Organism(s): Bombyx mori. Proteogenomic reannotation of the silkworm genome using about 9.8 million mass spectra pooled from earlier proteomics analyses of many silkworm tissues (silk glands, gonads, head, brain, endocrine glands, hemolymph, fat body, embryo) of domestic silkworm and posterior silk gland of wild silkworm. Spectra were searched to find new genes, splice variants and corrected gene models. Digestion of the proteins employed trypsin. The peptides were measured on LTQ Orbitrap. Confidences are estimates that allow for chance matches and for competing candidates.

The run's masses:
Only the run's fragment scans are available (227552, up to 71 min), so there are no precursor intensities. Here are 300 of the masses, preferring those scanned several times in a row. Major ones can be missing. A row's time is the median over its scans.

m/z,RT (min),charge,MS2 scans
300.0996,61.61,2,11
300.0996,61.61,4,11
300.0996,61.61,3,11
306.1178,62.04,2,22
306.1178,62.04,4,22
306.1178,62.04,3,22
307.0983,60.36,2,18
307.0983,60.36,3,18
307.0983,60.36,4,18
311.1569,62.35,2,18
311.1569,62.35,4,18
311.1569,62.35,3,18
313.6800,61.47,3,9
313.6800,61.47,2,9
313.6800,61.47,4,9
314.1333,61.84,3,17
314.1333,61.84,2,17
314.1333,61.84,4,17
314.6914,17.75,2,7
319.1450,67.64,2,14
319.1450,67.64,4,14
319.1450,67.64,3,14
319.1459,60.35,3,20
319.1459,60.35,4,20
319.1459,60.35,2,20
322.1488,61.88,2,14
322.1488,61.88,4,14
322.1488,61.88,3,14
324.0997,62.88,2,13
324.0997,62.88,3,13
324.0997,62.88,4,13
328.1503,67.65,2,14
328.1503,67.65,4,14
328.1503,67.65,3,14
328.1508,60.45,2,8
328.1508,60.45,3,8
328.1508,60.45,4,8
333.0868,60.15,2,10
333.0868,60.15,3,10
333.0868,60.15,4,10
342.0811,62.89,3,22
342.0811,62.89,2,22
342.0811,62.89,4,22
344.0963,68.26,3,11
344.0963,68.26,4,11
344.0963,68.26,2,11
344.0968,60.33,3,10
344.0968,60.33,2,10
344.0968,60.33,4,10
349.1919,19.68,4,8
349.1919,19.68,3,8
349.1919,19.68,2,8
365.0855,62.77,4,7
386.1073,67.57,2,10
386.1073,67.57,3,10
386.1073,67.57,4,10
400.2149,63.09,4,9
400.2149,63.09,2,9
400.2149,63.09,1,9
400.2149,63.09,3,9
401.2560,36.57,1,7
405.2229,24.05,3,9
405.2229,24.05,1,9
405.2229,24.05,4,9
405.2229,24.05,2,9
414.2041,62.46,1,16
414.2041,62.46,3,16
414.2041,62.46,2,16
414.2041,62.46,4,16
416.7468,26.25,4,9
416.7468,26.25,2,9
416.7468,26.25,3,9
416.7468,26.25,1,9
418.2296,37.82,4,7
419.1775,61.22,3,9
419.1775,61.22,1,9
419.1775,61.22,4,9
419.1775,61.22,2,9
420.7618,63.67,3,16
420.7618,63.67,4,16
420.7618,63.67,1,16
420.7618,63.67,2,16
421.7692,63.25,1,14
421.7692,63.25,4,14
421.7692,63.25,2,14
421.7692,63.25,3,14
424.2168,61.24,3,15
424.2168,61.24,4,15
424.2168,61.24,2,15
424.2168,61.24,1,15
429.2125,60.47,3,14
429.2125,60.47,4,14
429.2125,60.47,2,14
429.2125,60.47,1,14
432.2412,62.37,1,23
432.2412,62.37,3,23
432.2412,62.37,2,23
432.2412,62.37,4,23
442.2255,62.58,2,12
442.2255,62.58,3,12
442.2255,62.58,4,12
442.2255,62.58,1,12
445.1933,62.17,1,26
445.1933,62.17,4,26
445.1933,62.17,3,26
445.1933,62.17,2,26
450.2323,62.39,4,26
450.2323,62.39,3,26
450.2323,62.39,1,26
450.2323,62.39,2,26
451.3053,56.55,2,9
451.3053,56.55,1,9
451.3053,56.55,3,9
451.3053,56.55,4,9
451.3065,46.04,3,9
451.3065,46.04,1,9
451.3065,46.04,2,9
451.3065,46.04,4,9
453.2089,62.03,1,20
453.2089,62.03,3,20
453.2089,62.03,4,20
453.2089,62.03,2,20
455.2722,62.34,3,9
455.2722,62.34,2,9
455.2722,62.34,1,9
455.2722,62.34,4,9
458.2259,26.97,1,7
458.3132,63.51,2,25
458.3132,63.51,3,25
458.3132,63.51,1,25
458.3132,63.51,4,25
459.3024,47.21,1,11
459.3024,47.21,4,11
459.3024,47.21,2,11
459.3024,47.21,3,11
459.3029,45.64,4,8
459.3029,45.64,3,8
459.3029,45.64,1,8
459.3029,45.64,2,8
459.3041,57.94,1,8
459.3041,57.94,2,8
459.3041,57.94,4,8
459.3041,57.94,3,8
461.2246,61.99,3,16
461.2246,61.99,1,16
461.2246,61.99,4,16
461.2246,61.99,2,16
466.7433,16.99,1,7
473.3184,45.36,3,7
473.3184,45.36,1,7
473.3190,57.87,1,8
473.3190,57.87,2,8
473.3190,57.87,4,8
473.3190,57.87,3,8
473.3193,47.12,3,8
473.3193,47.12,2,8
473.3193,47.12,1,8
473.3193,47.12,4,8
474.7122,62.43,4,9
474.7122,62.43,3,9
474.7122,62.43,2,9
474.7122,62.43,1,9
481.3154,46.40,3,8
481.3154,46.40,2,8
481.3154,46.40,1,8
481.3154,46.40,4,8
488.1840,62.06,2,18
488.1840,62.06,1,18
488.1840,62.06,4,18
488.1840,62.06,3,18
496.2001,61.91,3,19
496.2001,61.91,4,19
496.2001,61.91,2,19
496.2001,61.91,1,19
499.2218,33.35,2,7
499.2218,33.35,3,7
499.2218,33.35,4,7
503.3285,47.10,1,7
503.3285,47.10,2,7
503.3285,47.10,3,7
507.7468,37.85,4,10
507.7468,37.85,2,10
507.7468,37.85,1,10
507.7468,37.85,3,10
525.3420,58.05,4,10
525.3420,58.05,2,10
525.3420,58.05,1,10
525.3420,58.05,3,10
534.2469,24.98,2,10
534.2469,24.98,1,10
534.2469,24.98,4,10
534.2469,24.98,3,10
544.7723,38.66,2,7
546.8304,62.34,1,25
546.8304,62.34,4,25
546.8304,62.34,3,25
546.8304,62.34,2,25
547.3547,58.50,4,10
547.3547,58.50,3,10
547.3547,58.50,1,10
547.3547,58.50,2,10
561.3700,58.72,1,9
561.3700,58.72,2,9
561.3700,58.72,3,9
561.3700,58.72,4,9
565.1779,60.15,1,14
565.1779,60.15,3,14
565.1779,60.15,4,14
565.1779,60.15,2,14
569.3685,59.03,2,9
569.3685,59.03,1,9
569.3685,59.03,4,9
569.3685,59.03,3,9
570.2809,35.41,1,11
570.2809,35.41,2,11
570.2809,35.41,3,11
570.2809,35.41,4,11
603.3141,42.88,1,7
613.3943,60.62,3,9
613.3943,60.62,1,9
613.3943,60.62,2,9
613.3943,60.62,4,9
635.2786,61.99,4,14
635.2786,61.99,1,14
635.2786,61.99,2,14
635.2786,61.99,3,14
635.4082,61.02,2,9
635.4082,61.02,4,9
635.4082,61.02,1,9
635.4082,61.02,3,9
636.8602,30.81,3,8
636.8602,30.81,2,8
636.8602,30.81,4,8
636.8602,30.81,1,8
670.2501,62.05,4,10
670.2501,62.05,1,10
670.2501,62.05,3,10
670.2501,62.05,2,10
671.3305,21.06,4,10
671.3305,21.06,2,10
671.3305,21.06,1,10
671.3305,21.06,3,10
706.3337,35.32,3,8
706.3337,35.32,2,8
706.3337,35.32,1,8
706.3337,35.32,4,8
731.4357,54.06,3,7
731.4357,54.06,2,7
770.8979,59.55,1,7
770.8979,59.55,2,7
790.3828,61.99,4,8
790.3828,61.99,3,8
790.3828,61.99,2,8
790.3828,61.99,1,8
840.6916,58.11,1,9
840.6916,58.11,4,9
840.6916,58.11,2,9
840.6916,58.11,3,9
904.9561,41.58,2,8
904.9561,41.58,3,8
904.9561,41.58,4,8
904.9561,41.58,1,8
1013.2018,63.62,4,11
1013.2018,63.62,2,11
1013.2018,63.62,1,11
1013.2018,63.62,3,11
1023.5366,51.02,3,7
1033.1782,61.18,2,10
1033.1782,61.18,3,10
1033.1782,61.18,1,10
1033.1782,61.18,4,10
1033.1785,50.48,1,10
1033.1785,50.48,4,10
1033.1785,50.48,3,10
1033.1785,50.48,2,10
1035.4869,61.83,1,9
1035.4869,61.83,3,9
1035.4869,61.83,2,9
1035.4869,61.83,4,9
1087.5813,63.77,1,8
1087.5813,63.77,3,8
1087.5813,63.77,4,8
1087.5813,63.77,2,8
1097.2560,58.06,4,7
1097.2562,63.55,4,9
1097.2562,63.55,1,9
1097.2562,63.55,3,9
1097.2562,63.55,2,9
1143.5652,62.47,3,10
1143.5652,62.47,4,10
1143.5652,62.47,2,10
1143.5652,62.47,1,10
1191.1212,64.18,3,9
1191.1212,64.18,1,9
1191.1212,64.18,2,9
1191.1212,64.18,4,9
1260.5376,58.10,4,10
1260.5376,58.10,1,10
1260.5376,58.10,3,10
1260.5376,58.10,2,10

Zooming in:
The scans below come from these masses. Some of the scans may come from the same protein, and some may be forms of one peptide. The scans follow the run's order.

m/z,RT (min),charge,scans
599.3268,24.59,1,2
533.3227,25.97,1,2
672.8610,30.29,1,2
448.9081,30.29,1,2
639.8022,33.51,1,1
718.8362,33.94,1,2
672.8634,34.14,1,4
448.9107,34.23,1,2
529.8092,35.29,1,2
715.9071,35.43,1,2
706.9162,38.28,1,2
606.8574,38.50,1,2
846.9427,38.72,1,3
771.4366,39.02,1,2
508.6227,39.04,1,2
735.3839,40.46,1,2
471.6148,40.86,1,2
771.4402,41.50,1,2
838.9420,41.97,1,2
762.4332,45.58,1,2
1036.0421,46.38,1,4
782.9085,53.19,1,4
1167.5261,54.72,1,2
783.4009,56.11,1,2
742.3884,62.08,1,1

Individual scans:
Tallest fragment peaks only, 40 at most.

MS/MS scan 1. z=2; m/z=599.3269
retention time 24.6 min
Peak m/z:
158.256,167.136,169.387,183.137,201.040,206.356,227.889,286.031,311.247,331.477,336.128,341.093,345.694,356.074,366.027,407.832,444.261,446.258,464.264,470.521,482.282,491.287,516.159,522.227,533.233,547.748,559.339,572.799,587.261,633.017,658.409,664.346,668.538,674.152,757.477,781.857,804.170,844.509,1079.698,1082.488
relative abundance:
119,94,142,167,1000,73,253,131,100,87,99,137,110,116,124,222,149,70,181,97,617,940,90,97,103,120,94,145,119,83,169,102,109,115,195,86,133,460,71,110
Suggested sequence: SEHSVVLLGEK
Confidence: 99%
Peak identities:
y4 446.26
y5 559.34
y6 658.41
y7 757.48
y8 844.51
y9(2+) 491.29
y9-18(2+) 482.28
b3-18 336.13
b5-18 522.23

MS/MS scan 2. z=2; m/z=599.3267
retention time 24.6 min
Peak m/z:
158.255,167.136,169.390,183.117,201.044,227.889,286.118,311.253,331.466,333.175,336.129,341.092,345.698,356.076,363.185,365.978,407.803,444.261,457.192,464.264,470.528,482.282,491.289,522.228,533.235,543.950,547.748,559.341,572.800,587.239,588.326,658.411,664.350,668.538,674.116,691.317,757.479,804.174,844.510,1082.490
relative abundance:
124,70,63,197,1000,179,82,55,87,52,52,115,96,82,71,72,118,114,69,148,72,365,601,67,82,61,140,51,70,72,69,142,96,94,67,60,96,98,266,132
Same precursor as scan 1 and at about the same time. Recurring here: scan 1's y5, y6, y7, y8 and y9(2+).
Suggested sequence: SEHSVVLLGEK
Confidence: 99%
Peak identities:
y3 333.18
y5 559.34
y6 658.41
y7 757.48
y8 844.51
y9(2+) 491.29
y9-18(2+) 482.28
b3-18 336.13
b5-18 522.23

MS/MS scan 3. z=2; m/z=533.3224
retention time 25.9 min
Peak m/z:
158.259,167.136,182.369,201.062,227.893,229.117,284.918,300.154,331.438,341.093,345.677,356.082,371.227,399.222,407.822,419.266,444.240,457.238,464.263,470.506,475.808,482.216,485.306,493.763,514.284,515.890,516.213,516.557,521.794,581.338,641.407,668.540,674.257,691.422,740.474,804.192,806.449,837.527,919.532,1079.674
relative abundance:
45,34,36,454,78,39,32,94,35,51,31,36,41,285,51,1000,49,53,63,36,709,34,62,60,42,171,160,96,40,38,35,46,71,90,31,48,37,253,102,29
Suggested sequence: DLPVRPGAIK
Confidence: 99%
Peak identities:
y5 485.31
y6 641.41
y7 740.47
y8 837.53
y8(2+) 419.27
y9(2+) 475.81
b2 229.12
b5 581.34
b8 806.45
b9 919.53
y4-17 371.23

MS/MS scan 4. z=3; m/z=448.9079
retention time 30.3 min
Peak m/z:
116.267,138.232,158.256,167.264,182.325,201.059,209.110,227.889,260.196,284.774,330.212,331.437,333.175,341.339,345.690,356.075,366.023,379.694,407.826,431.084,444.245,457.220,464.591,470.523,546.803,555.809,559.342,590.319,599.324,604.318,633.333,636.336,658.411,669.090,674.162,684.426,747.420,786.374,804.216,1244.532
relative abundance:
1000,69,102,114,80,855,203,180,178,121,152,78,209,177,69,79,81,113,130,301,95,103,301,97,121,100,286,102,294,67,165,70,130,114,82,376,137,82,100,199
Relative to scan 2, this peptide measures about 147.06 Da heavier. Shared peaks include scan 2's y3, y5 and y6.
Suggested sequence: FSEHSVVLLGEK
Confidence: 80%
Peak identities:
y3 333.18
y5 559.34
y6 658.41
y10(2+) 555.81
y11(2+) 599.32
b7 786.37
y10-18(2+) 546.80
y11-18(2+) 590.32

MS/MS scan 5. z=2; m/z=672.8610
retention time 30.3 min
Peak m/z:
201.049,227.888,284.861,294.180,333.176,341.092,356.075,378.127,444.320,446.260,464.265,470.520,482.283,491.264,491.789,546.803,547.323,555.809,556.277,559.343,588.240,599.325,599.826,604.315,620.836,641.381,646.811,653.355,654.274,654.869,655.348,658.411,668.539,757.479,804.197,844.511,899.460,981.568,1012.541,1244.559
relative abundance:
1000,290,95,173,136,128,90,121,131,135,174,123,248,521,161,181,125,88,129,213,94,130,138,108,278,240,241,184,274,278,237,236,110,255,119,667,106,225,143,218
Compared with scan 1, this peptide measures about 147.07 Da heavier. Recurring here: scan 1's y4, y5, y6, y7 and y8.
Suggested sequence: FSEHSVVLLGEK
Confidence: 99%
Peak identities:
y3 333.18
y4 446.26
y5 559.34
y6 658.41
y7 757.48
y8 844.51
y9 981.57
y10(2+) 555.81
y11(2+) 599.33
b5 588.24
b8 899.46
b9 1012.54
y6-17 641.38
y9-18(2+) 482.28
y10-18(2+) 546.80
y11(2+)+i 599.83

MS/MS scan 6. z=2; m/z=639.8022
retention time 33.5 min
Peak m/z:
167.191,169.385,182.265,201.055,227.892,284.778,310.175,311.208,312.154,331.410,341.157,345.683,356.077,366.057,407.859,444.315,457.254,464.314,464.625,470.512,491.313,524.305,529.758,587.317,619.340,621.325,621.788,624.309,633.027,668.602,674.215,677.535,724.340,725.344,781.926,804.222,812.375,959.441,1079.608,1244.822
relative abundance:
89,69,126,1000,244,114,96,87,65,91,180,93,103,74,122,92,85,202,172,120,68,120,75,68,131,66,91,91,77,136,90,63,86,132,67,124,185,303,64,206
Suggested sequence: GYVFSSTNFEK
Confidence: 85%
Peak identities:
y6 725.34
y7 812.38
y8 959.44
y9(2+) 529.76
b7-18 724.34

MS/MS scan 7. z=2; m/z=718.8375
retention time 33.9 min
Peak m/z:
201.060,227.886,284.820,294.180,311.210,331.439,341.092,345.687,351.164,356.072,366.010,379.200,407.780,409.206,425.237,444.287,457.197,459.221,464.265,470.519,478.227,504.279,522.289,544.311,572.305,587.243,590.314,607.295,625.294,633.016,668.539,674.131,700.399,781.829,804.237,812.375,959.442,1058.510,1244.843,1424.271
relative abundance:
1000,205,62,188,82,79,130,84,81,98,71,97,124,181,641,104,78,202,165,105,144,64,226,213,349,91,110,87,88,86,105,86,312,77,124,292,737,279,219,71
Suggested sequence: TGGYVFSSTNFEK
Confidence: 85%
Peak identities:
y7 812.38
y8 959.44
y9 1058.51
b5 478.23
b6 625.29

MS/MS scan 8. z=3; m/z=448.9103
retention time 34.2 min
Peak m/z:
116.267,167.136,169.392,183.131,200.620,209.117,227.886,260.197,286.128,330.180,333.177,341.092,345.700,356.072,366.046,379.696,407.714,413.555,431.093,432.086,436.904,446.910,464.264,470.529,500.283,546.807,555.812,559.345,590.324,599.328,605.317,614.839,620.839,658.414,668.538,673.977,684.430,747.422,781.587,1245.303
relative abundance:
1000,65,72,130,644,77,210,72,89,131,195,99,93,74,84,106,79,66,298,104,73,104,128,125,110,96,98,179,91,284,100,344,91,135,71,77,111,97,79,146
The same neutral mass as scan 5, at another charge, but 4 min later. The peaks in common include that scan's y3, y5, y6, y10(2+) and y11(2+).
Suggested sequence: FSEHSVVLLGEK
Confidence: 85%
Peak identities:
y3 333.18
y5 559.35
y6 658.41
y10(2+) 555.81
y11(2+) 599.33
y10-18(2+) 546.81
y11-18(2+) 590.32

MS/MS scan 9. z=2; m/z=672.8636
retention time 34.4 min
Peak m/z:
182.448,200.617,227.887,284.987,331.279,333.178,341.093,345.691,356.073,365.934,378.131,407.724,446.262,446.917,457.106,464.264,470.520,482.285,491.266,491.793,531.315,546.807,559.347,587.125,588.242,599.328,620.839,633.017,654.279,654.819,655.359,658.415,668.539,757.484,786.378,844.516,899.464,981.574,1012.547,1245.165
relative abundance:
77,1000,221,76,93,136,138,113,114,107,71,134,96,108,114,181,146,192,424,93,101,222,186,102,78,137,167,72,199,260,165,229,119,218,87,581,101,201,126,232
The same neutral mass as scan 8, in a different charge state and at about the same time. The peaks in common include that scan's y3, y5, y6 and y11(2+).
Suggested sequence: FSEHSVVLLGEK
Confidence: 99%
Peak identities:
y3 333.18
y4 446.26
y5 559.35
y6 658.42
y7 757.48
y8 844.52
y9 981.57
y11(2+) 599.33
b5 588.24
b7 786.38
b8 899.46
b9 1012.55
y9-18(2+) 482.29
y10-18(2+) 546.81

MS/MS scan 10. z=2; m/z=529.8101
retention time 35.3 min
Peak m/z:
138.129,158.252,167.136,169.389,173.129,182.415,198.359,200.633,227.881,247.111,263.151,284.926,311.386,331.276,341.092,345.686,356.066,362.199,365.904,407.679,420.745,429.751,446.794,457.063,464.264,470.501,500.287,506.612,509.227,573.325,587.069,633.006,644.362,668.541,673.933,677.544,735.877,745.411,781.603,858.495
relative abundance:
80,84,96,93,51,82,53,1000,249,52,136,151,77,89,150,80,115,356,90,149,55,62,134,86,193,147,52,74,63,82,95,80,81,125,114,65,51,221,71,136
Suggested sequence: SLITATPDLK
Confidence: 75%
Peak identities:
y5 573.33
y6 644.36
y7 745.41
y8 858.50
y8(2+) 429.75
y8-18(2+) 420.75
a2 173.13

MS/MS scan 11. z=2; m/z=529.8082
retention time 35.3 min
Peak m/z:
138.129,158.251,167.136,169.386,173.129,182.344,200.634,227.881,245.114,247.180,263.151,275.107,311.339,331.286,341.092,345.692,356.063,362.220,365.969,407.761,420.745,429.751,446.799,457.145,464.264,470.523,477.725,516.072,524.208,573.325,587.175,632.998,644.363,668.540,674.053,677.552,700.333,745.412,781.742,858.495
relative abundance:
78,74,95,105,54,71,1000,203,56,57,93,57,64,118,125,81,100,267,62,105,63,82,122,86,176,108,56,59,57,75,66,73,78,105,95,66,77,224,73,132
Suggested sequence: SLITATPDLK
Confidence: 80%
Peak identities:
y5 573.33
y6 644.36
y7 745.41
y8 858.50
y8(2+) 429.75
y8-18(2+) 420.75
a2 173.13

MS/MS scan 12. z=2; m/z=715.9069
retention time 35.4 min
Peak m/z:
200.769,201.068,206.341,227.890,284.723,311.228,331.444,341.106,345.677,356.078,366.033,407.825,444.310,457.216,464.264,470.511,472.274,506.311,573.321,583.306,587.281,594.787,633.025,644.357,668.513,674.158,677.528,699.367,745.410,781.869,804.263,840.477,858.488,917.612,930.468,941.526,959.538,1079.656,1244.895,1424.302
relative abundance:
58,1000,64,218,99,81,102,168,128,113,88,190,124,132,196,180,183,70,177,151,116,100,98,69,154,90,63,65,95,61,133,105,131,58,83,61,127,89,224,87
Suggested sequence: AVTTSLITATPDLK
Confidence: 90%
Peak identities:
y4 472.27
y6 644.36
y7 745.41
b6 573.32
b9 858.49
b10 959.54
b9-18 840.48
b10-18 941.53

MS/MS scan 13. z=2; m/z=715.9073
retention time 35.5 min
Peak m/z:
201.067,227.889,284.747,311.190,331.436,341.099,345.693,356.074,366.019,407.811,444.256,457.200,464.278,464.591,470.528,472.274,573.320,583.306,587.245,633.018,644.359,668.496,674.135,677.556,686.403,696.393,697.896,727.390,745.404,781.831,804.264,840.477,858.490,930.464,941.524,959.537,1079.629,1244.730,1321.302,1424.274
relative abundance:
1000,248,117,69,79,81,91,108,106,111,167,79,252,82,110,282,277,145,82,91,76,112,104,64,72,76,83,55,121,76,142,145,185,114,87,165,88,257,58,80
The same precursor as scan 12 and at about the same time. Recurring here: scan 12's b6, b9, b10, y4, y6 and y7.
Suggested sequence: AVTTSLITATPDLK
Confidence: 90%
Peak identities:
y4 472.27
y6 644.36
y7 745.40
b6 573.32
b7 686.40
b9 858.49
b10 959.54
y7-18 727.39
b9-18 840.48
b10-18 941.52

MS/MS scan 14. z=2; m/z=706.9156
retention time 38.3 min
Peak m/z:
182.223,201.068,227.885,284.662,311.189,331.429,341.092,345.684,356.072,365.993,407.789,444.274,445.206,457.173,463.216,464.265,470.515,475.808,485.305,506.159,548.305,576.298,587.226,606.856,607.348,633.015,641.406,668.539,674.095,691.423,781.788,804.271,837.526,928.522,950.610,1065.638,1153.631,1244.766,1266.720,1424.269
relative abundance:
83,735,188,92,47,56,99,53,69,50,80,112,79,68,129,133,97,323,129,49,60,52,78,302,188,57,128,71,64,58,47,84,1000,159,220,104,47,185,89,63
Relative to scan 3, the neutral mass is about 347.19 Da heavier. The peaks in common include scan 3's y5, y6, y8 and y9(2+). Moved by the same mass: scan 3's b2 to 576.30 (b5 here), b5 to 928.52 (b8 here), b8 to 1153.63 (b11 here), b9 to 1266.72 (b12 here).
Suggested sequence: SLFDLPVRPGAIK
Confidence: 99%
Peak identities:
y5 485.31
y6 641.41
y8 837.53
y9 950.61
y9(2+) 475.81
y10 1065.64
y11(2+) 606.86
b4 463.22
b5 576.30
b8 928.52
b11 1153.63
b12 1266.72
b4-18 445.21
a5 548.31

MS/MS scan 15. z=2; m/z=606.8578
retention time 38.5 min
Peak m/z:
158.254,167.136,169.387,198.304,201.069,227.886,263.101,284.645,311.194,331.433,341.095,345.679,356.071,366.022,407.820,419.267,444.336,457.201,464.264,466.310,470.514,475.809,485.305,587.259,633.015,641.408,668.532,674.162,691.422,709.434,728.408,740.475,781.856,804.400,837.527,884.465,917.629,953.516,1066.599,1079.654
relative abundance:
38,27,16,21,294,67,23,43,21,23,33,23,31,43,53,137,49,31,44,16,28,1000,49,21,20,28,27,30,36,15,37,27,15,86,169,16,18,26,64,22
Against scan 3, this peptide measures about 147.07 Da heavier. Shared peaks include that scan's y5, y6, y7, y8, y8(2+) and y9(2+). Shifted by that mass: scan 3's b5 to 728.41 (b6 here), b8 to 953.52 (b9 here), b9 to 1066.60 (b10 here).
Suggested sequence: FDLPVRPGAIK
Confidence: 99%
Peak identities:
y5 485.31
y6 641.41
y7 740.48
y8 837.53
y8(2+) 419.27
y9(2+) 475.81
b2 263.10
b6 728.41
b9 953.52
b10 1066.60
internal LPVR 466.31

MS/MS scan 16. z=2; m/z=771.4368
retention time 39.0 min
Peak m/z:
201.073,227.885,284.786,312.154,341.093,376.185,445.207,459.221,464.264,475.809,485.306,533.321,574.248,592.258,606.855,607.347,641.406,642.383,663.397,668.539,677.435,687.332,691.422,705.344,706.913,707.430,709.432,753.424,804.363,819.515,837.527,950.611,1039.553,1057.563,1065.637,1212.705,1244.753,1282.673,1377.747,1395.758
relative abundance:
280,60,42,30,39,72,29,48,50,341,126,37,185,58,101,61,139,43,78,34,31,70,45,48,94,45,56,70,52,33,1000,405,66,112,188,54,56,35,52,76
Compared with scan 14, the neutral mass is about 129.04 Da heavier. The peaks in common include that scan's y5, y6, y8, y9, y9(2+), y10 and y11(2+). Moved by the same mass: that scan's b4 to 592.26 (b5 here), b5 to 705.34 (b6 here), b8 to 1057.56 (b9 here), b11 to 1282.67 (b12 here), b12 to 1395.76 (b13 here).
Suggested sequence: Q(+0.98)SLFDLPVRPGAIK
Confidence: 99%
Peak identities:
y5 485.31
y6 641.41
y8 837.53
y9 950.61
y9(2+) 475.81
y10 1065.64
y10(2+) 533.32
y11 1212.71
y11(2+) 606.86
y12(2+) 663.40
y13(2+) 706.91
b5 592.26
b6 705.34
b9 1057.56
b12 1282.67
b13 1395.76
b3-18 312.15
b4-18 459.22
b5-18 574.25
b6-18 687.33
b9-18 1039.55
b13-18 1377.75
internal LFD 376.19

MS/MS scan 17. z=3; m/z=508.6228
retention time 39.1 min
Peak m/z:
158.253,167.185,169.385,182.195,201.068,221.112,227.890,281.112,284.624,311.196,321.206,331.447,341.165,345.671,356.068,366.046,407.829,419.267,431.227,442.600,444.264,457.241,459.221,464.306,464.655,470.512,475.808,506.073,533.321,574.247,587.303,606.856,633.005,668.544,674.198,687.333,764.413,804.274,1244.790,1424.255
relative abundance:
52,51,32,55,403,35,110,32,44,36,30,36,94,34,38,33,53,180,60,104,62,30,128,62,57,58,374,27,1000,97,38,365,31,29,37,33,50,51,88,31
Compared with scan 16, this peptide measures about 18.01 Da lighter. Recurring here: scan 16's y9(2+), y10(2+) and y11(2+). Moved by the same mass: scan 16's b5 to 574.25, b6 to 687.33.
Suggested sequence: (-17.03)-QSLFDLPVRPGAIK
Confidence: 90%
Peak identities:
y6(2+) 321.21
y8(2+) 419.27
y9(2+) 475.81
y10(2+) 533.32
y11(2+) 606.86
y12(3+) 442.60
b4 459.22
b5 574.25
b6 687.33
a4 431.23

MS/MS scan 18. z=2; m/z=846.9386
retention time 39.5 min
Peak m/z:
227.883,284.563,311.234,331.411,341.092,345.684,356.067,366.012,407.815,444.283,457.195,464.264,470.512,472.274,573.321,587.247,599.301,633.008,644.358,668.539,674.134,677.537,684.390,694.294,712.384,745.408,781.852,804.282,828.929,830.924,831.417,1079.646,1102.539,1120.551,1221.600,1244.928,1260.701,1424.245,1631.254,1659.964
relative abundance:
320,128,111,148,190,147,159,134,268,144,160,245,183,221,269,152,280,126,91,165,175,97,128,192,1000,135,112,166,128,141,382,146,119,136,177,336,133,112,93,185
Against scan 13, this peptide measures about 262.06 Da heavier. Recurring here: that scan's y4, y6 and y7. Shifted by that mass: that scan's b9 to 1120.55 (b11 here), b10 to 1221.60 (b12 here).
Suggested sequence: N(+0.98)M(+15.99)AVTTSLITATPDLK
Confidence: 80%
Peak identities:
y4 472.27
y5 573.32
y6 644.36
y7 745.41
y12 1260.70
b11 1120.55
b12 1221.60
b11-18 1102.54

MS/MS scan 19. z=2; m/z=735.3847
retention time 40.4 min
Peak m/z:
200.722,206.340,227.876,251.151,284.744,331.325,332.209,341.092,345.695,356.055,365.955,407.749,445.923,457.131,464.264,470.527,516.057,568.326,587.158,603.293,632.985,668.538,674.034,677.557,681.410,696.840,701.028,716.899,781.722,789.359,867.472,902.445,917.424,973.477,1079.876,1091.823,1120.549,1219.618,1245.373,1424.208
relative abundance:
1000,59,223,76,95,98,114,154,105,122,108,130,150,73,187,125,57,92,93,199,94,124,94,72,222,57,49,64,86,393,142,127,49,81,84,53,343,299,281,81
Suggested sequence: HLVFAIGEPC[+58.0055]IGR
Confidence: 90%
Peak identities:
y5 603.29
y7 789.36
y8 902.45
y9 973.48
y10 1120.55
y11 1219.62
b2 251.15
b5 568.33
b6 681.41
b8 867.47
b3-18 332.21

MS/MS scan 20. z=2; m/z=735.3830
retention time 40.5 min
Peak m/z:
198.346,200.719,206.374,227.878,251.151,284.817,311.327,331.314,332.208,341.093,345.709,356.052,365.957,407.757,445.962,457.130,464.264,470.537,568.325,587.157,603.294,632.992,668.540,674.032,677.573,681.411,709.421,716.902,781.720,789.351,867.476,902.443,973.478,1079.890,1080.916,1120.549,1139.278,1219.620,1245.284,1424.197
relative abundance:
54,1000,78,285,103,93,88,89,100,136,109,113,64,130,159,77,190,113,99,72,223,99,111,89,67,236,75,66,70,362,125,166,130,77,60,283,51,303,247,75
The same precursor as scan 19 and at about the same time. Recurring here: scan 19's b6, b8, y5, y7, y8, y9, y10 and y11.
Suggested sequence: HLVFAIGEPC[+58.0055]IGR
Confidence: 90%
Peak identities:
y5 603.29
y7 789.35
y8 902.44
y9 973.48
y10 1120.55
y11 1219.62
b2 251.15
b5 568.33
b6 681.41
b8 867.48
b3-18 332.21

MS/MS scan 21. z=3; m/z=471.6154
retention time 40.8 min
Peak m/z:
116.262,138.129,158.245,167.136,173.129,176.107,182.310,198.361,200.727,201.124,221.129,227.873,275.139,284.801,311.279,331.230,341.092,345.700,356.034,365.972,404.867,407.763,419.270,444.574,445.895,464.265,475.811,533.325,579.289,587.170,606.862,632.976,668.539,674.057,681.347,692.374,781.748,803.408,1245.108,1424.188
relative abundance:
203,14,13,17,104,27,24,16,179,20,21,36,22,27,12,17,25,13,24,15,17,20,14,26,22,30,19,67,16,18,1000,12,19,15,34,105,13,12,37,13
Compared with scan 17, the neutral mass is about 111.02 Da lighter. Shared peaks include that scan's y8(2+), y9(2+), y10(2+) and y11(2+).
Suggested sequence: SLFDLPVRPGAIK
Confidence: 70%
Peak identities:
y8(2+) 419.27
y9(2+) 475.81
y10(2+) 533.33
y11(2+) 606.86
b2 201.12
a2 173.13

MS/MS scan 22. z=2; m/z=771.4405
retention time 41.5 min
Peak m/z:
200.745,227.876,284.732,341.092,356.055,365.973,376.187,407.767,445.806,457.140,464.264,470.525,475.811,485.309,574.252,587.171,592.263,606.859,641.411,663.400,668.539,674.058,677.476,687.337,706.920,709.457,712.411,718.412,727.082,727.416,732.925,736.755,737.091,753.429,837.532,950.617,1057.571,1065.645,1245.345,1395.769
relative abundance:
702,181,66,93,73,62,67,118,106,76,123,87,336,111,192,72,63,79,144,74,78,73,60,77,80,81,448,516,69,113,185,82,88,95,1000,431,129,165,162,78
The same precursor as scan 16, but 2 min later. The peaks in common include that scan's y6, y8, y9, y9(2+), y10, y11(2+), y12(2+) and y13(2+).
Suggested sequence: Q(+0.98)SLFDLPVRPGAIK
Confidence: 99%
Peak identities:
y5 485.31
y6 641.41
y8 837.53
y9 950.62
y9(2+) 475.81
y10 1065.65
y11(2+) 606.86
y12(2+) 663.40
y13(2+) 706.92
b5 592.26
b9 1057.57
b13 1395.77
b5-18 574.25
b6-18 687.34
internal LFD 376.19

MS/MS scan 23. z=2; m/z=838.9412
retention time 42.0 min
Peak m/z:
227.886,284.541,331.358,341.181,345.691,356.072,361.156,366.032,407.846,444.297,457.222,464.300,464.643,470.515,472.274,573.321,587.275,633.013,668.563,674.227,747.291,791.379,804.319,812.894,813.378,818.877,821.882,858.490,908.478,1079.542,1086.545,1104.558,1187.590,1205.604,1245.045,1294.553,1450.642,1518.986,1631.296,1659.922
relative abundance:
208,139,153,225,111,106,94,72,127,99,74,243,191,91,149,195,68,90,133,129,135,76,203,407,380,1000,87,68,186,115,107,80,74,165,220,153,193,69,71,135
Against scan 13, the neutral mass is about 246.07 Da heavier. Recurring here: that scan's y4. Moved by the same mass: that scan's b9 to 1104.56 (b11 here), b10 to 1205.60 (b12 here).
Suggested sequence: N(+0.98)MAVTTSLITATPDLK
Confidence: 55%
Peak identities:
y4 472.27
y5 573.32
y8 858.49
b11 1104.56
b12 1205.60
b11-18 1086.55
b12-18 1187.59

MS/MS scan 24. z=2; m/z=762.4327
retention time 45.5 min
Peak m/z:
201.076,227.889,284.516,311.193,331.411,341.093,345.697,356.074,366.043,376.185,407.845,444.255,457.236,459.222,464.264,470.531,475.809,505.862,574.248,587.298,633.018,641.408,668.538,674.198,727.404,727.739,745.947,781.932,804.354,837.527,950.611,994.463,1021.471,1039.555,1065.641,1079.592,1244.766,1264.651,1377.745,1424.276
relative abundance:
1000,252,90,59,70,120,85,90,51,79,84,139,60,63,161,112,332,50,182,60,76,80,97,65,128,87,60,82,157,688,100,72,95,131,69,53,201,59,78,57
The same neutral mass as scan 17, at another charge, but 6 min later. Recurring here: scan 17's b4, b5 and y9(2+).
Suggested sequence: (-17.03)-QSLFDLPVRPGAIK
Confidence: 99%
Peak identities:
y6 641.41
y8 837.53
y9 950.61
y9(2+) 475.81
y10 1065.64
b4 459.22
b5 574.25
b9 1039.56
b12 1264.65
b13 1377.75
internal LFD 376.19

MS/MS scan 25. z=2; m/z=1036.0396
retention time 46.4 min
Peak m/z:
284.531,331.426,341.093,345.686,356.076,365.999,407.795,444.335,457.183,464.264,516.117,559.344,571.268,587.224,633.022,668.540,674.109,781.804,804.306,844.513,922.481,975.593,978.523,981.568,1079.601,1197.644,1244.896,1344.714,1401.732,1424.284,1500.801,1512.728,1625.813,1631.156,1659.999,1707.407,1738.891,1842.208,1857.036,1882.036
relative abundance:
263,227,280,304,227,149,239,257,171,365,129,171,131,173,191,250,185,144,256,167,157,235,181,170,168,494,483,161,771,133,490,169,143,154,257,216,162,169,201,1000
Suggested sequence: NLN(+0.98)Q(+0.98)VVGFSEHSVVLLGEK
Confidence: 40%
Other candidates: N(+0.98)LNQ(+0.98)VVGFSEHSVVLLGEK, probability 35%; N(+0.98)LN(+0.98)QVVGFSEHSVVLLGEK, probability 25%
Peak identities (top candidate):
y5 559.34
y8 844.51
y9 981.57
y11 1197.64
y12 1344.71
y13 1401.73
y14 1500.80
y17(2+) 922.48
b5 571.27
b14 1512.73
b15 1625.81
b16 1738.89

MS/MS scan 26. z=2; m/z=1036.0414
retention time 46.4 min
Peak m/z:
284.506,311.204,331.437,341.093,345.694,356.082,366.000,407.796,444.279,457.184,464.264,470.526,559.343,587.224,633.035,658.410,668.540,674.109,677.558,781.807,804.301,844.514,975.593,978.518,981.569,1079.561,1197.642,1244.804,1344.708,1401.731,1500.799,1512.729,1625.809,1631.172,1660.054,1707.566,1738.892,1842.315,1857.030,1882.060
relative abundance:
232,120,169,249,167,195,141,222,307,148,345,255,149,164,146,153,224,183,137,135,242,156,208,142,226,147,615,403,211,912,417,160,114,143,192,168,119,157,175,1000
Relative to scan 9, the neutral mass is about 726.36 Da heavier. Recurring here: scan 9's y5, y6, y8 and y9. Shifted by that mass: scan 9's b7 to 1512.73 (b14 here), b8 to 1625.81 (b15 here), b9 to 1738.89 (b16 here).
Suggested sequence: N(+0.98)LNQ(+0.98)VVGFSEHSVVLLGEK
Confidence: 55%
Other candidates: N(+0.98)LN(+0.98)QVVGFSEHSVVLLGEK, probability 35%; NLN(+0.98)Q(+0.98)VVGFSEHSVVLLGEK, probability 10%
Peak identities (top candidate):
y5 559.34
y6 658.41
y8 844.51
y9 981.57
y11 1197.64
y12 1344.71
y13 1401.73
y14 1500.80
y18(2+) 978.52
b14 1512.73
b15 1625.81
b16 1738.89

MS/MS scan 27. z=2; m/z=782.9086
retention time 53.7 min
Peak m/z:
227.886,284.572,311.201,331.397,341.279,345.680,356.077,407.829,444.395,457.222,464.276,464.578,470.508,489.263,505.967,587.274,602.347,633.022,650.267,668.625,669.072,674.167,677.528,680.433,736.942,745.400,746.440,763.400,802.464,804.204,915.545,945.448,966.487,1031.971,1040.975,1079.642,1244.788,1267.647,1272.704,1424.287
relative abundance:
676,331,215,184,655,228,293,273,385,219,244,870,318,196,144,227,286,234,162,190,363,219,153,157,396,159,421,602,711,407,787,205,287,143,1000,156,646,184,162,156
Suggested sequence: YEDQ(+0.98)IISIINDLK
Confidence: 85%
Peak identities:
y4 489.26
y5 602.35
y7 802.46
y8 915.55
y11 1272.70
b5 650.27
b8-18 945.45

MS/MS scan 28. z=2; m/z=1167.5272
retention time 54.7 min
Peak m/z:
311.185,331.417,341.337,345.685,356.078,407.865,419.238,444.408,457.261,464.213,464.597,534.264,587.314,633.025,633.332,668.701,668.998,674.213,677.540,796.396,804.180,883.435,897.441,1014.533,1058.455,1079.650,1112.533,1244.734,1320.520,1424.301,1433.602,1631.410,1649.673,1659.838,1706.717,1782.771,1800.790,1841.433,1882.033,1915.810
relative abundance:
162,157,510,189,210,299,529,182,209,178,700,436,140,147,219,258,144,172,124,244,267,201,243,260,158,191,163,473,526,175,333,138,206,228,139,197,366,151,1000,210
Suggested sequence: LLSEQ[+0.9840]LSQ[+0.9840]LC[+58.0055]TC[+58.0055]TYVDPFR
Confidence: 85%
Peak identities:
y3 419.24
y4 534.26
y5 633.33
y6 796.40
y7 897.44
y8 1058.46
y10 1320.52
y11 1433.60
y13 1649.67
b9 1014.53
b15 1800.79
b16 1915.81
b8-18 883.44
b15-18 1782.77

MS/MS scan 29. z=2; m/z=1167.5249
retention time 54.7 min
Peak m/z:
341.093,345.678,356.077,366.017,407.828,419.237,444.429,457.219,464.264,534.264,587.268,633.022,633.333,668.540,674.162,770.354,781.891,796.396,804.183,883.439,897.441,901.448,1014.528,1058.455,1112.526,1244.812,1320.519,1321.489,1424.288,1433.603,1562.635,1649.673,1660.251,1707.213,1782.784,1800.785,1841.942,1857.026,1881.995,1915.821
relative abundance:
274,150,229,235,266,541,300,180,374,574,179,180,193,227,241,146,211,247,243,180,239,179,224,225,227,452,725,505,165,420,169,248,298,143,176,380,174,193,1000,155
The same precursor as scan 28 and at about the same time. Shared peaks include scan 28's y4, y5, y6, y7, y8, y10, y11 and y13.
Suggested sequence: LLSEQ[+0.9840]LSQ[+0.9840]LC[+58.0055]TC[+58.0055]TYVDPFR
Confidence: 85%
Peak identities:
y3 419.24
y4 534.26
y5 633.33
y6 796.40
y7 897.44
y8 1058.46
y10 1320.52
y11 1433.60
y12 1562.64
y13 1649.67
b8 901.45
b9 1014.53
b15 1800.79
b16 1915.82
b8-18 883.44
b15-18 1782.78

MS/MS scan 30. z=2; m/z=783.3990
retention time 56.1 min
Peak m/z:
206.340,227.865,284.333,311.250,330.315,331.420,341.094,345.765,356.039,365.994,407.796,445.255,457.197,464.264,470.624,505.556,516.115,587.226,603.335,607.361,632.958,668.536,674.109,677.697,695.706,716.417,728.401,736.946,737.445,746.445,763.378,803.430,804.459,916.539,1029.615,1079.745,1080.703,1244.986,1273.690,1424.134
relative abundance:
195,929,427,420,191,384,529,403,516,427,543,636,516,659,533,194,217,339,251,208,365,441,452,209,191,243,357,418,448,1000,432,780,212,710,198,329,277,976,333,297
Compared with scan 27, the neutral mass is about 0.98 Da heavier. Shifted by that mass: that scan's y5 to 603.34, y8 to 916.54, y11 to 1273.69.
Suggested sequence: YEDQ(+0.98)IISIIN(+0.98)DLK
Confidence: 75%
Peak identities:
y5 603.34
y6 716.42
y8 916.54
y9 1029.62
y11 1273.69

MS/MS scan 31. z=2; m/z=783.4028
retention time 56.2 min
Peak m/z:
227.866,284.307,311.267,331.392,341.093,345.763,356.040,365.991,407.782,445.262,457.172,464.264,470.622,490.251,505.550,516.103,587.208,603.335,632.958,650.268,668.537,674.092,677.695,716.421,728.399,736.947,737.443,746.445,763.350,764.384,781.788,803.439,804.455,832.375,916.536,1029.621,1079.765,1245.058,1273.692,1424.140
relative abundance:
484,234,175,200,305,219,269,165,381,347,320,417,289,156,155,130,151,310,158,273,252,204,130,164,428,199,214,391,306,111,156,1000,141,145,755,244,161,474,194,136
Relative to scan 27, the neutral mass is about 0.99 Da heavier. Recurring here: scan 27's b5. Moved by the same mass: scan 27's y4 to 490.25, y5 to 603.34, y8 to 916.54, y11 to 1273.69.
Suggested sequence: YEDQ(+0.98)IISIIN(+0.98)DLK
Confidence: 98%
Peak identities:
y4 490.25
y5 603.34
y6 716.42
y8 916.54
y9 1029.62
y11 1273.69
b5 650.27
b6 763.35
b7-18 832.38

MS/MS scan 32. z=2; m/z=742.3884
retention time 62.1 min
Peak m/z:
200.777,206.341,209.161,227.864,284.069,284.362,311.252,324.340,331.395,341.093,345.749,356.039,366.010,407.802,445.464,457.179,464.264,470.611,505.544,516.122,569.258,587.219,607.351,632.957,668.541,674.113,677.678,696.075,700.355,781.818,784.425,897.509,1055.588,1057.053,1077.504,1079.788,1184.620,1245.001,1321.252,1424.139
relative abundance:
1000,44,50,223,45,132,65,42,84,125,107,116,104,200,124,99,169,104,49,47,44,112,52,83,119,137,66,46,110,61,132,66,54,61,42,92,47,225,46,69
Suggested sequence: DAIESAIYDVIFK
Confidence: 90%
Peak identities:
y6 784.43
y7 897.51
y9 1055.59
y10 1184.62
b7 700.36
b10 1077.50
b6-18 569.26

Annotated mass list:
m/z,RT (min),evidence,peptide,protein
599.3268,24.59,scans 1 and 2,SEHSVVLLGEK,Apolipophorins (A0A8R2AHC4)
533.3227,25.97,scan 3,DLPVRPGAIK,Apolipophorins (A0A8R2AHC4)
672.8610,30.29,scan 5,FSEHSVVLLGEK,Apolipophorins (A0A8R2AHC4)
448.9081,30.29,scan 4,FSEHSVVLLGEK (uncertain),"Apolipophorins (A0A8R2AHC4), if the peptide is right"
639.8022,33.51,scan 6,GYVFSSTNFEK,Apolipophorins (A0A8R2AHC4)
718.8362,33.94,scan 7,TGGYVFSSTNFEK,Apolipophorins (A0A8R2AHC4)
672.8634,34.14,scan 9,FSEHSVVLLGEK,Apolipophorins (A0A8R2AHC4)
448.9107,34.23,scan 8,FSEHSVVLLGEK,Apolipophorins (A0A8R2AHC4)
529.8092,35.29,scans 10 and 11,SLITATPDLK (uncertain),"Apolipophorins (A0A8R2AHC4), if the peptide is right"
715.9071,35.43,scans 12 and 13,AVTTSLITATPDLK,Apolipophorins (A0A8R2AHC4)
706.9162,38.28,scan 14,SLFDLPVRPGAIK,Apolipophorins (A0A8R2AHC4)
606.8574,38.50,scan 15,FDLPVRPGAIK,Apolipophorins (A0A8R2AHC4)
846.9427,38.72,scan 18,N(+0.98)M(+15.99)AVTTSLITATPDLK (uncertain),"Apolipophorins (A0A8R2AHC4), if the peptide is right"
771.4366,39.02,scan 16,Q(+0.98)SLFDLPVRPGAIK,Apolipophorins (A0A8R2AHC4)
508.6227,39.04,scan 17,(-17.03)-QSLFDLPVRPGAIK,Apolipophorins (A0A8R2AHC4)
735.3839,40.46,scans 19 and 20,HLVFAIGEPC[+58.0055]IGR,Apolipophorins (A0A8R2AHC4)
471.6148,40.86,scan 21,SLFDLPVRPGAIK (uncertain),"Apolipophorins (A0A8R2AHC4), if the peptide is right"
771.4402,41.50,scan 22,Q(+0.98)SLFDLPVRPGAIK,Apolipophorins (A0A8R2AHC4)
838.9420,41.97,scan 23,N(+0.98)MAVTTSLITATPDLK (uncertain),"Apolipophorins (A0A8R2AHC4), if the peptide is right"
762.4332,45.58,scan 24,(-17.03)-QSLFDLPVRPGAIK,Apolipophorins (A0A8R2AHC4)
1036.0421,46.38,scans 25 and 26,N(+0.98)LNQ(+0.98)VVGFSEHSVVLLGEK (site uncertain),Apolipophorins (A0A8R2AHC4)
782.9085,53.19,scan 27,YEDQ(+0.98)IISIINDLK,Apolipophorins (A0A8R2AHC4)
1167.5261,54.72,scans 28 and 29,LLSEQ[+0.9840]LSQ[+0.9840]LC[+58.0055]TC[+58.0055]TYVDPFR,Apolipophorins (A0A8R2AHC4)
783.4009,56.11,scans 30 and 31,YEDQ(+0.98)IISIIN(+0.98)DLK,Apolipophorins (A0A8R2AHC4)
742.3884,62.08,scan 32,DAIESAIYDVIFK,Apolipophorins (A0A8R2AHC4)

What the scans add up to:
- Scans 1, 2, 3, 5, 6, 7, 8, 9, 12, 13, 14, 15, 16, 17, 19, 20, 22, 24, 25, 26, 27, 28, 29, 31 and 32: 14 peptides of Apolipophorins (A0A8R2AHC4). These scans cover residues 3113-3125, 3138-3164, 3169-3181, 3184-3197, 3203-3221, 3248-3260 and 3281-3299 of its 3317 residues. Scans 4, 10, 11, 18, 21, 23 and 30 may belong here too.